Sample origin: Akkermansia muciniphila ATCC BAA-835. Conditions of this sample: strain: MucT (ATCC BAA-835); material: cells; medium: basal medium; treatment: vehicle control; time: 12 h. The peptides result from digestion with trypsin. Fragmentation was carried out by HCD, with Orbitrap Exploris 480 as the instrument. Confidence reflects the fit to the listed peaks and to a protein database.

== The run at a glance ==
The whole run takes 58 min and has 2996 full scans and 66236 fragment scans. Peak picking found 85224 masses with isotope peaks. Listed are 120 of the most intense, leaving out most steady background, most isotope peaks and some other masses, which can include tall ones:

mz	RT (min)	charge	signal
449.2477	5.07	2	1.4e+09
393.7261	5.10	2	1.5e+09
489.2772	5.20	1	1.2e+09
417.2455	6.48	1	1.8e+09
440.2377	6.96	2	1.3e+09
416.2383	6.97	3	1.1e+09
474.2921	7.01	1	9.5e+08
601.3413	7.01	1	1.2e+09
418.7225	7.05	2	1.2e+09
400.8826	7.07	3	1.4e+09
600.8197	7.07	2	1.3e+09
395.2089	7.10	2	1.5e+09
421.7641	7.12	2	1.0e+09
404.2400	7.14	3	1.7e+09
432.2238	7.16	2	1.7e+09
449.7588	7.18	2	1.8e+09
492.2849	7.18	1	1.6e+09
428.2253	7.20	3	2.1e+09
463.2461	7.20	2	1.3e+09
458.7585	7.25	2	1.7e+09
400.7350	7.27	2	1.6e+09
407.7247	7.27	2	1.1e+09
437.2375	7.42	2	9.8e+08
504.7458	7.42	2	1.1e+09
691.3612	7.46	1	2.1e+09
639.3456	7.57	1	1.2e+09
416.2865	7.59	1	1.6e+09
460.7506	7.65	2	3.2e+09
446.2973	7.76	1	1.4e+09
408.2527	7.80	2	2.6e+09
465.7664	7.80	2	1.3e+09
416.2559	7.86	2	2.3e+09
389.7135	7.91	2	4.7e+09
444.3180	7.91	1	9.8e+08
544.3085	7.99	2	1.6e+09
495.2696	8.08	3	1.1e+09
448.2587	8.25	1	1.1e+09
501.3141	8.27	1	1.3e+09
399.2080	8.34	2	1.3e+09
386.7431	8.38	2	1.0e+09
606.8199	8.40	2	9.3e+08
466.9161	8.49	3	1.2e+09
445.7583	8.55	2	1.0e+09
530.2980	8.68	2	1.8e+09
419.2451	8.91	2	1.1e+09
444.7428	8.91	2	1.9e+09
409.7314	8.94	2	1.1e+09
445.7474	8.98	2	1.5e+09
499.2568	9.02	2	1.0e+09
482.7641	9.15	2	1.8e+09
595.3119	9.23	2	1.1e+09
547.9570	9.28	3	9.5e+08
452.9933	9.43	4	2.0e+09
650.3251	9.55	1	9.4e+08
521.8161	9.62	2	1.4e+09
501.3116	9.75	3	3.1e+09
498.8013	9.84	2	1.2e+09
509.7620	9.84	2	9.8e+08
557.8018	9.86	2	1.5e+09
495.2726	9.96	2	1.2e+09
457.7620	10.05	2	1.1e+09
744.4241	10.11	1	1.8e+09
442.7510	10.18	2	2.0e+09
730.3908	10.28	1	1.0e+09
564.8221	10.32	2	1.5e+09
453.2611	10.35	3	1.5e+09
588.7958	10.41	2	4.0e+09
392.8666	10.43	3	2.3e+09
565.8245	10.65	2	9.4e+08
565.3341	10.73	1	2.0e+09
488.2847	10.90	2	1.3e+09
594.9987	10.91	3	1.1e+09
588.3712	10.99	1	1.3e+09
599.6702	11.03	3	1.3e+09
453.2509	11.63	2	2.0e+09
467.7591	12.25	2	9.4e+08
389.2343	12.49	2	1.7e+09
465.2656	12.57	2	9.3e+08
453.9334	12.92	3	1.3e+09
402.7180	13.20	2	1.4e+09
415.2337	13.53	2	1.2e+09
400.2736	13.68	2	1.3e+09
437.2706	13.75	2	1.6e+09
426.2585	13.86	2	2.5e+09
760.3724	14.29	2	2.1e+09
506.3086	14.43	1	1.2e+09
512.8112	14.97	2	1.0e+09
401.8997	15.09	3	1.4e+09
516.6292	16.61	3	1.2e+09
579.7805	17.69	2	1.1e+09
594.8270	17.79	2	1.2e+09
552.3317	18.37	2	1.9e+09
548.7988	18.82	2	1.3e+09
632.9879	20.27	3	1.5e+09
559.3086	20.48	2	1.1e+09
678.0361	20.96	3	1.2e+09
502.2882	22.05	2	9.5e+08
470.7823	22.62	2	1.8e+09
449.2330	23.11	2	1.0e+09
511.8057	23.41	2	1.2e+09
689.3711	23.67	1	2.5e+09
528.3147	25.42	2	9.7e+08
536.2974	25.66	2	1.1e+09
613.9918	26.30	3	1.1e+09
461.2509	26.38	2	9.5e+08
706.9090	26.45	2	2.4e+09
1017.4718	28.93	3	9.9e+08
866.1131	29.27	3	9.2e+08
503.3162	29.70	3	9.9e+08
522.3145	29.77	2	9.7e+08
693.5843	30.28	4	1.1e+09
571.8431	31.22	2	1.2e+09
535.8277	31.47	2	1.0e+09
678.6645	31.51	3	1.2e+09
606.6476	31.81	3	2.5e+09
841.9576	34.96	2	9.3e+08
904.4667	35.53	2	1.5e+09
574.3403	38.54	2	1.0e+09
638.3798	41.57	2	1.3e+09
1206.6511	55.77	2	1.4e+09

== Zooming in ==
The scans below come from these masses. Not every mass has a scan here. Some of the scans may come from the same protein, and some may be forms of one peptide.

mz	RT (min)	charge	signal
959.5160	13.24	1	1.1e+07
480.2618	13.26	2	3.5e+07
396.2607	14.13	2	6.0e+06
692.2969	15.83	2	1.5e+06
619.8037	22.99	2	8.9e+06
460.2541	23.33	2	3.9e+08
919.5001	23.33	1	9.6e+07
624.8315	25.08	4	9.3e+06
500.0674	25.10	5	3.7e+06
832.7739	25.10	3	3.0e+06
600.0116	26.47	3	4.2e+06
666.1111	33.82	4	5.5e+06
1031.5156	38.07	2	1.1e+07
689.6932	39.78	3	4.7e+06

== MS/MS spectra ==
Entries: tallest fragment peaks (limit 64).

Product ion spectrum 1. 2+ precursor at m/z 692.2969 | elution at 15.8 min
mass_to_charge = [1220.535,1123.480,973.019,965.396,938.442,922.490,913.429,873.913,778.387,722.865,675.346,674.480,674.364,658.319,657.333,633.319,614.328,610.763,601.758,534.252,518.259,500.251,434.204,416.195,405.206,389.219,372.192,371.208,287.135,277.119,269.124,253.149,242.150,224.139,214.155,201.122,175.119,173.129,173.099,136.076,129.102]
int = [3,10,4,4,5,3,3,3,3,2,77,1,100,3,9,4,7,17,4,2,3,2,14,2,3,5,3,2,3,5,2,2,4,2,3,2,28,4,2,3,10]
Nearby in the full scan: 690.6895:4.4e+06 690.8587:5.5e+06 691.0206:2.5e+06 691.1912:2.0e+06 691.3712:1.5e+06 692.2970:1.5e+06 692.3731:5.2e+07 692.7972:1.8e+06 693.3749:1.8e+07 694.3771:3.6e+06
Identified fragments: 175.119 (y1+ +R); 405.206 (y3+ +TE); 534.252 (y4+ +E); 633.319 (y5+ +V); 965.396 (y8+ +NCD); 610.763 (y11++ +PGT); 287.135 (y2-NH3+); 601.758 (y11-H2O++); 136.076 (Imm-Y)
Interpretation: YPGTNCDVETER (near certain)
Protein: Phosphoribosylformylglycinamidine synthase (Amuc_0535, B2UP03)

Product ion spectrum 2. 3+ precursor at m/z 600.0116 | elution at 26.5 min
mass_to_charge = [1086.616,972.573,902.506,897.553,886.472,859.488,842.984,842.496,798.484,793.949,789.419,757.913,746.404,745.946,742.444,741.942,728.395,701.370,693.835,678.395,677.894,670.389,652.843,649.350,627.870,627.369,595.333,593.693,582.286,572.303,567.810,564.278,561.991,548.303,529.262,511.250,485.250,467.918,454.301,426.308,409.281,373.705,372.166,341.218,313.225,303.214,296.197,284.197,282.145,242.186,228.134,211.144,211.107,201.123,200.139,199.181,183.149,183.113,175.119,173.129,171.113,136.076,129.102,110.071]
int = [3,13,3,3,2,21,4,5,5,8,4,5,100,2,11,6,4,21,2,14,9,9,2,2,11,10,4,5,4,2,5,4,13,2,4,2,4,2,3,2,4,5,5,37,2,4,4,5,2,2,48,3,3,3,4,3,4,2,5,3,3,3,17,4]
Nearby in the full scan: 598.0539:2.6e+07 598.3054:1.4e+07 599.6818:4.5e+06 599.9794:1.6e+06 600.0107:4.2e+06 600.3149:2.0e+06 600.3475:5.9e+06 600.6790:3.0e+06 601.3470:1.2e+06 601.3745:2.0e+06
Identified fragments: 175.119 (y1+ +R); 789.419 (y6+); 902.506 (y7+ +I); 595.333 (y10++ +SSL); 652.843 (y11++ +D); 701.370 (y12++ +P); 757.913 (y13++ +L); 171.113 (b2+ +LG); 284.197 (b3+ +I)
Interpretation: LGILPDSSLIDNKKER (very likely)
Protein: Phosphoribosylformylglycinamidine synthase (Amuc_0535, B2UP03)

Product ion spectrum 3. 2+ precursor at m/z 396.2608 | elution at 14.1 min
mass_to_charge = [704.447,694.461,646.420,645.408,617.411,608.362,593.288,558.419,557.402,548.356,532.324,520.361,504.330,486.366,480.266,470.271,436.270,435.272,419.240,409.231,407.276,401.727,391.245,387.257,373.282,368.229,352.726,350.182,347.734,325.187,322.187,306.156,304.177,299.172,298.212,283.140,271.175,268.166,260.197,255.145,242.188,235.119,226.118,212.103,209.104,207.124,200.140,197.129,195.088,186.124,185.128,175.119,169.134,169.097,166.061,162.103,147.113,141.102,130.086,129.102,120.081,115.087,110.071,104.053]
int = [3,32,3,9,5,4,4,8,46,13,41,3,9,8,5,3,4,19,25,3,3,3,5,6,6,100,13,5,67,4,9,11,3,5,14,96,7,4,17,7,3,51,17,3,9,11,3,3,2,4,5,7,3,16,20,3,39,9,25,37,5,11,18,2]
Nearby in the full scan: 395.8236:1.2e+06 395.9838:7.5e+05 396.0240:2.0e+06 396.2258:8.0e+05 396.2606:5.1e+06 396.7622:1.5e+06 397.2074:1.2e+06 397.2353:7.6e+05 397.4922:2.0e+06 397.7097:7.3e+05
Identified fragments: 147.113 (y1+ +K); 260.197 (y2+ +L); 373.282 (y3+ +L); 486.366 (y4+ +L); 557.402 (y5+ +A); 694.461 (y6+ +H); 347.734 (y6++); 235.119 (b2+ +PH); 306.156 (b3+ +A); 419.240 (b4+ +L); 532.324 (b5+ +L); 645.408 (b6+ +L); 129.102 (y1-H2O+); 130.086 (y1-NH3+); 242.188 (y2-H2O+); 207.124 (a2+); 391.245 (a4+); 504.330 (a5+); 617.411 (a6+); 387.257 (parent-H2O++); 185.128 (internal-AL); 209.104 (internal-HA); 298.212 (internal-ALL); 322.187 (internal-HAL); 435.272 (internal-HALL); 110.071 (Imm-H)
Interpretation: PHALLLK (near certain)
Protein: Phosphoribosylformylglycinamidine synthase (Amuc_0535, B2UP03)

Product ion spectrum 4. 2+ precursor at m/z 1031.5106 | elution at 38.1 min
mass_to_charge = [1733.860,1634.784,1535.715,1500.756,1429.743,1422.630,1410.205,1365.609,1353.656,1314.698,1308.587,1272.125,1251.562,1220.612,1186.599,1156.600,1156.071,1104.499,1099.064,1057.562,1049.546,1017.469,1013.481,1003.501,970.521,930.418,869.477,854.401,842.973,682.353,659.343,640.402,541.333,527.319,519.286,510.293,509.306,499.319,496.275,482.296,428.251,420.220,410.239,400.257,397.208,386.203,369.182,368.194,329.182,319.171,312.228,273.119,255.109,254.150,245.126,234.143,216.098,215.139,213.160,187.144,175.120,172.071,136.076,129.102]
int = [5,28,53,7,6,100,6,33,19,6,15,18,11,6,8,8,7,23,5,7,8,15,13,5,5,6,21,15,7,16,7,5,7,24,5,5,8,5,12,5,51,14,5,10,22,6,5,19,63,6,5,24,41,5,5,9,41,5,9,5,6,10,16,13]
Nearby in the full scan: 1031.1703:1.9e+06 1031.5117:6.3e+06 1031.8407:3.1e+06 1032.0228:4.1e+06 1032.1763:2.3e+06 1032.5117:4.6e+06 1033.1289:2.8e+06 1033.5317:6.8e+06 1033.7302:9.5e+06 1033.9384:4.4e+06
Identified fragments: 175.120 (y1+ +R); 319.171 (y3+ +SG); 420.220 (y4+ +T); 519.286 (y5+ +V); 682.353 (y6+ +Y); 854.401 (y8+ +GD); 1017.469 (y9+ +Y); 1104.499 (y10+ +S); 1251.562 (y11+ +F); 1308.587 (y12+ +G); 1365.609 (y13+ +G); 1422.630 (y14+ +G); 1535.715 (y15+ +L); 1634.784 (y16+ +V); 1733.860 (y17+ +V); 216.098 (b2+ +SQ); 329.182 (b3+ +L); 428.251 (b4+ +V); 527.319 (b5+ +V); 640.402 (b6+ +L); 410.239 (b4-H2O+); 509.306 (b5-H2O+); 510.293 (b5-NH3+); 400.257 (a4+); 172.071 (internal-GGG); 213.160 (internal-LV); 312.228 (internal-LVV); 136.076 (Imm-Y)
Interpretation: SQLVVLGGGFSYGDYVTSGR (very likely)
Protein: Phosphoribosylformylglycinamidine synthase (Amuc_0535, B2UP03)

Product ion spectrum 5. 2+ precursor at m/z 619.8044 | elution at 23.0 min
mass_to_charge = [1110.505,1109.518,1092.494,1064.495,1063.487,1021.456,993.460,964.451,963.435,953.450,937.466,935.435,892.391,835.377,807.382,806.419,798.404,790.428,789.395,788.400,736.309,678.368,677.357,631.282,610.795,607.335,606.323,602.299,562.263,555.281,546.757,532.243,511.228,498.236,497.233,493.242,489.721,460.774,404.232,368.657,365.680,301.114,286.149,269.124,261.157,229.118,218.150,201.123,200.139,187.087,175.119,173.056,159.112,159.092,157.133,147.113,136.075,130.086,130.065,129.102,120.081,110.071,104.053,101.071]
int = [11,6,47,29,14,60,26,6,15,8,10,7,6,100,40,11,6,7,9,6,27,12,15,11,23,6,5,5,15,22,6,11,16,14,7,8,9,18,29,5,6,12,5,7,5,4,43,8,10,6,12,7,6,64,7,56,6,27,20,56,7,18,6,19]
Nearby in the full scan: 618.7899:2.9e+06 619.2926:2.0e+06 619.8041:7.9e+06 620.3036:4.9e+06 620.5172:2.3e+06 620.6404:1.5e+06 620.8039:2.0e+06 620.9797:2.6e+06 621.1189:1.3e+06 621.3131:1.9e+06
Identified fragments: 147.113 (y1+ +K); 218.150 (y2+ +A); 404.232 (y3+ +W); 953.450 (y7+); 555.281 (y8++ +R); 286.149 (b2+ +ER); 562.263 (b4+ +FE); 736.309 (b5+ +C(+71.04)); 368.657 (b5++); 835.377 (b6+ +V); 1021.456 (b7+ +W); 511.228 (b7++); 1092.494 (b8+ +A); 129.102 (y1-H2O+); 130.086 (y1-NH3+); 200.139 (y2-H2O+); 201.123 (y2-NH3+); 935.435 (y7-H2O+); 269.124 (b2-NH3+); 807.382 (a6+); 993.460 (a7+); 1064.495 (a8+); 610.795 (parent-H2O++); 120.081 (Imm-F); 159.092 (Imm-W)
Interpretation: ERFEC(+71.04)VWAK (very likely)
Protein: Phosphoribosylformylglycinamidine synthase (Amuc_0535, B2UP03)

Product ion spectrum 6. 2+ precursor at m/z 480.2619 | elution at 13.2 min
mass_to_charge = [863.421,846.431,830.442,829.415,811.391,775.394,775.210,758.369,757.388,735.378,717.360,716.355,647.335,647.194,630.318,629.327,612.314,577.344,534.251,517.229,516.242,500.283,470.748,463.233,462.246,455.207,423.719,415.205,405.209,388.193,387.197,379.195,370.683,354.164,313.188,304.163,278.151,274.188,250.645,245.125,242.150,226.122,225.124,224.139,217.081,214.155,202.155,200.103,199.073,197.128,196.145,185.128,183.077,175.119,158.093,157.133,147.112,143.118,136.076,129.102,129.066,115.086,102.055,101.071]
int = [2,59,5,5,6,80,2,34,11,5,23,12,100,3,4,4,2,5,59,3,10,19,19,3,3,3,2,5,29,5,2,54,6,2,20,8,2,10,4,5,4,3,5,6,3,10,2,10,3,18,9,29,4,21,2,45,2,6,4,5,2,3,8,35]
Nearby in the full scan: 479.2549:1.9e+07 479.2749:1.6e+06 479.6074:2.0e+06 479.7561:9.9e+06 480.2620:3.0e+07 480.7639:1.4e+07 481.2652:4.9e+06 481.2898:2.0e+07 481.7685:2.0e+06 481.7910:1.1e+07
Identified fragments: 175.119 (y1+ +R); 304.163 (y2+ +E); 405.209 (y3+ +T); 534.251 (y4+ +E); 647.335 (y5+ +L); 775.394 (y6+ +Q); 846.431 (y7+ +A); 423.719 (y7++); 185.128 (b2+ +LA); 313.188 (b3+ +Q); 158.093 (y1-NH3+); 387.197 (y3-H2O+); 516.242 (y4-H2O+); 517.229 (y4-NH3+); 629.327 (y5-H2O+); 757.388 (y6-H2O+); 758.369 (y6-NH3+); 379.195 (y6-H2O++); 415.205 (y7-NH3++); 157.133 (a2+); 200.103 (internal-AQ); 214.155 (internal-QL-CO); 242.150 (internal-QL); 101.071 (Imm-Q); 102.055 (Imm-E)
Interpretation: LAQLETER (near certain)
Protein: Phosphoribosylformylglycinamidine synthase (Amuc_0535, B2UP03)

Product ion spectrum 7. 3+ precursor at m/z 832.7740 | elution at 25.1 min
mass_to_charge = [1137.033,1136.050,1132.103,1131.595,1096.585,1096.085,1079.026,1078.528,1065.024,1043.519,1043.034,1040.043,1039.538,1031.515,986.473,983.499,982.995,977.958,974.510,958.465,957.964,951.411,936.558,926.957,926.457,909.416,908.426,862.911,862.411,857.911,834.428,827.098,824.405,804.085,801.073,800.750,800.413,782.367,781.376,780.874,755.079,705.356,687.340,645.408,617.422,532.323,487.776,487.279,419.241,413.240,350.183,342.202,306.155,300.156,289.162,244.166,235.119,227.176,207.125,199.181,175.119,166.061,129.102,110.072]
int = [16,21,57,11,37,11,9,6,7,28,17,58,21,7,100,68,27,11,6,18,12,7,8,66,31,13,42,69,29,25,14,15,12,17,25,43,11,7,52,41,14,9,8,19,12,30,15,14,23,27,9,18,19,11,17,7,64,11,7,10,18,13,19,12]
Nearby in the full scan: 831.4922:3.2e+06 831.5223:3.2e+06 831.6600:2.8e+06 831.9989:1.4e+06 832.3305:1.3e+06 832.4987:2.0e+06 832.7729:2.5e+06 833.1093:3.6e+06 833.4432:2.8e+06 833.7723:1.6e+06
Compared with scan 3, this peptide measures about 1704.79 Da heavier. Recurring here: that scan's b2+, b3+, b4+, b5+ and b6+.
Identified fragments: 175.119 (y1+ +R); 487.279 (y8++); 780.874 (y14++); 862.411 (y15++ +Y); 926.457 (y16++ +K); 982.995 (y17++ +L); 1039.538 (y18++ +L); 1096.085 (y19++ +L); 1131.595 (y20++ +A); 235.119 (b2+ +PH); 306.155 (b3+ +A); 419.241 (b4+ +L); 532.323 (b5+ +L); 645.408 (b6+ +L); 936.558 (b8+ +KY); 926.957 (b17++); 207.125 (a2+); 827.098 (parent-NH3+++); 110.072 (Imm-H); 781.376 (y14++ iso1)
Interpretation: PHALLLKYPGTNCDVETERALR (very likely)
Protein: Phosphoribosylformylglycinamidine synthase (Amuc_0535, B2UP03)

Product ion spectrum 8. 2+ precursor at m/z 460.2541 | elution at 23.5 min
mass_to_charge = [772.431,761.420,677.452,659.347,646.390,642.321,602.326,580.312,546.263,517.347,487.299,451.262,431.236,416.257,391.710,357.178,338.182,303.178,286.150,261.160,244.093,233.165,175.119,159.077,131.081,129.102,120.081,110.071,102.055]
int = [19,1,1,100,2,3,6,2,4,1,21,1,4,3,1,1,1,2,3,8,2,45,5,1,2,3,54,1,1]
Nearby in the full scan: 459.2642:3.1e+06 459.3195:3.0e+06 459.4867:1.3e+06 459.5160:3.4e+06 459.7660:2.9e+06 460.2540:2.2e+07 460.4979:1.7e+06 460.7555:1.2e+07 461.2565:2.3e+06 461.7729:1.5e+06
Identified fragments: 175.119 (y1+ +R); 303.178 (y2+ +Q); 416.257 (y3+ +L); 487.299 (y4+ +A); 602.326 (y5+ +D); 659.347 (y6+ +G); 772.431 (y7+ +L); 261.160 (b2+ +FL); 286.150 (y2-NH3+); 642.321 (y6-NH3+); 233.165 (a2+); 244.093 (internal-GDA); 357.178 (internal-LGDA); 120.081 (Imm-F)
Interpretation: FLGDALQR (near certain)
Protein: Phosphoribosylformylglycinamidine synthase (Amuc_0535, B2UP03)

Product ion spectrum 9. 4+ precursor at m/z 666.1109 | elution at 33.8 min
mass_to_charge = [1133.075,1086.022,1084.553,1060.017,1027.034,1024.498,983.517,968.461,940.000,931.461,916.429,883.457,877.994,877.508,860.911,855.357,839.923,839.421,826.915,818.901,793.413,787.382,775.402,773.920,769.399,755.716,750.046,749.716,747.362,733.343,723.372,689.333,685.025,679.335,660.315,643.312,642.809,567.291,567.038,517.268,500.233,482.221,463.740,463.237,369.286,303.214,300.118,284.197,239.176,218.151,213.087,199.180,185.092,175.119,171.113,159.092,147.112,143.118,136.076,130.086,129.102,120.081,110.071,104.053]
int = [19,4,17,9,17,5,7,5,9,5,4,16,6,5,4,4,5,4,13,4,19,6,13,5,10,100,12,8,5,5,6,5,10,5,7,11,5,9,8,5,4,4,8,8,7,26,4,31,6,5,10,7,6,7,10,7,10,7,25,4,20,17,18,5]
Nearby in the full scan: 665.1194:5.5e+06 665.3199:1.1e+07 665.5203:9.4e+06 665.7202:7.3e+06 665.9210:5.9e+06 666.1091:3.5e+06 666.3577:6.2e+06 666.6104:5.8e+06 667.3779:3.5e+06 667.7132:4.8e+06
Against scan 2, this peptide measures about 863.40 Da heavier. Recurring here: scan 2's b2+ and b3+. Shifted by that mass, divided by the ion's charge: that scan's y10++ to 1027.034 (y17++ here), y11++ to 1084.553 (y18++ here), y12++ to 1133.075 (y19++ here).
Identified fragments: 147.112 (y1+ +K); 218.151 (y2+ +A); 769.399 (y12++); 826.915 (y13++ +D); 883.457 (y14++ +I); 940.000 (y15++ +L); 983.517 (y16++ +S); 1027.034 (y17++ +S); 685.025 (y17+++); 1084.553 (y18++ +D); 723.372 (y18+++); 1133.075 (y19++ +P); 755.716 (y19+++); 793.413 (y20+++ +L); 171.113 (b2+ +LG); 284.197 (b3+ +I); 129.102 (y1-H2O+); 130.086 (y1-NH3+); 143.118 (a2+); 185.092 (internal-PD-CO); 213.087 (internal-PD); 300.118 (internal-PDS); 500.233 (internal-PDSSL); 120.081 (Imm-F); 159.092 (Imm-W)
Interpretation: LGILPDSSLIDNKKERFECVWAK (near certain)
Protein: Phosphoribosylformylglycinamidine synthase (Amuc_0535, B2UP03)

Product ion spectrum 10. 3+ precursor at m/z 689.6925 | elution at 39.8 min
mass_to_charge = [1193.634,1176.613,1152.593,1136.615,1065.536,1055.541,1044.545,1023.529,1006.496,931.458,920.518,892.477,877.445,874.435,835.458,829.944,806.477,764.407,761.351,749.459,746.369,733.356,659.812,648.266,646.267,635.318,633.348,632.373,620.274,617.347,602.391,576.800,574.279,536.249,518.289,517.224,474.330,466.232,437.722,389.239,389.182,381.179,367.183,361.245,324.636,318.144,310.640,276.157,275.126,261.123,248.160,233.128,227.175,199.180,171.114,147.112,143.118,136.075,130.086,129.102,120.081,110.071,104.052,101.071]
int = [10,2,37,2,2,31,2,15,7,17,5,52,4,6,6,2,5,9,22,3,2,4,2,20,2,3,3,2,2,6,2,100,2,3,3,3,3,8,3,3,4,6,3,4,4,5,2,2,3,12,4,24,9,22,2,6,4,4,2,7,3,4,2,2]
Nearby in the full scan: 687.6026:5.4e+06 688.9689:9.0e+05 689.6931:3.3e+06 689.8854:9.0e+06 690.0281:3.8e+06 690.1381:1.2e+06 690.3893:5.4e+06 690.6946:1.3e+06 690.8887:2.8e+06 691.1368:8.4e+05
Identified fragments: 147.112 (y1+ +K); 248.160 (y2+ +T); 361.245 (y3+ +L); 474.330 (y4+ +I); 602.391 (y5+ +Q); 749.459 (y6+ +F); 806.477 (y7+ +G); 920.518 (y8+ +N); 1023.529 (y9+ +C); 1136.615 (y10+ +I); 1193.634 (y11+ +G); 275.126 (b2+ +HH); 517.224 (b6+); 648.266 (b7+ +M); 324.636 (b7++); 761.351 (b8+ +L); 381.179 (b8++); 874.435 (b9+ +L); 437.722 (b9++); 931.458 (b10+ +G); 466.232 (b10++); 1044.545 (b11+ +I); 574.279 (b12++ +C); 659.812 (b14++ +NG); 129.102 (y1-H2O+); 130.086 (y1-NH3+); 1006.496 (y9-NH3+); 1176.613 (y11-NH3+); 620.274 (a7+); 733.356 (a8+); 101.071 (Imm-Q); 104.052 (Imm-M); 110.071 (Imm-H); 120.081 (Imm-F)
Interpretation: HHAGGGMLLGICNGFQILTK (near certain)
Protein: Phosphoribosylformylglycinamidine synthase (Amuc_0535, B2UP03)
Likely also present: LLPYGAFVELEK/2 at m/z 689.88, with 227.175 (b2+); 276.157 (y2+); 389.239 (y3+); 617.347 (y5+); 835.458 (y7+); 892.477 (y8+); 1055.541 (y9+); 1152.593 (y10+)

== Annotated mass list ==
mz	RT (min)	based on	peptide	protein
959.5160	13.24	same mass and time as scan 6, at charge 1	LAQLETER	Phosphoribosylformylglycinamidine synthase (B2UP03)
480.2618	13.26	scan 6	LAQLETER	Phosphoribosylformylglycinamidine synthase (B2UP03)
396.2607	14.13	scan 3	PHALLLK	Phosphoribosylformylglycinamidine synthase (B2UP03)
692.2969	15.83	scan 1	YPGTNCDVETER	Phosphoribosylformylglycinamidine synthase (B2UP03)
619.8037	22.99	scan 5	ERFEC(+71.04)VWAK	Phosphoribosylformylglycinamidine synthase (B2UP03)
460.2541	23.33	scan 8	FLGDALQR	Phosphoribosylformylglycinamidine synthase (B2UP03)
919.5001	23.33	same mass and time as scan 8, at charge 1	FLGDALQR	Phosphoribosylformylglycinamidine synthase (B2UP03)
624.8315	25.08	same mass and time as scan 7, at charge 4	PHALLLKYPGTNCDVETERALR	Phosphoribosylformylglycinamidine synthase (B2UP03)
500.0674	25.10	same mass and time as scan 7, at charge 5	PHALLLKYPGTNCDVETERALR	Phosphoribosylformylglycinamidine synthase (B2UP03)
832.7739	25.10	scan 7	PHALLLKYPGTNCDVETERALR	Phosphoribosylformylglycinamidine synthase (B2UP03)
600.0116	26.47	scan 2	LGILPDSSLIDNKKER	Phosphoribosylformylglycinamidine synthase (B2UP03)
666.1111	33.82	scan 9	LGILPDSSLIDNKKERFECVWAK	Phosphoribosylformylglycinamidine synthase (B2UP03)
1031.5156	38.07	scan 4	SQLVVLGGGFSYGDYVTSGR	Phosphoribosylformylglycinamidine synthase (B2UP03)
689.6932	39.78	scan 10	HHAGGGMLLGICNGFQILTK	Phosphoribosylformylglycinamidine synthase (B2UP03)

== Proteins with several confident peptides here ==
- Scans 1, 2, 3, 4, 5, 6, 7, 8, 9 and 10: 10 peptides of Phosphoribosylformylglycinamidine synthase (Amuc_0535, B2UP03). These scans cover residues 2-23 and 45-123 of its 235 residues.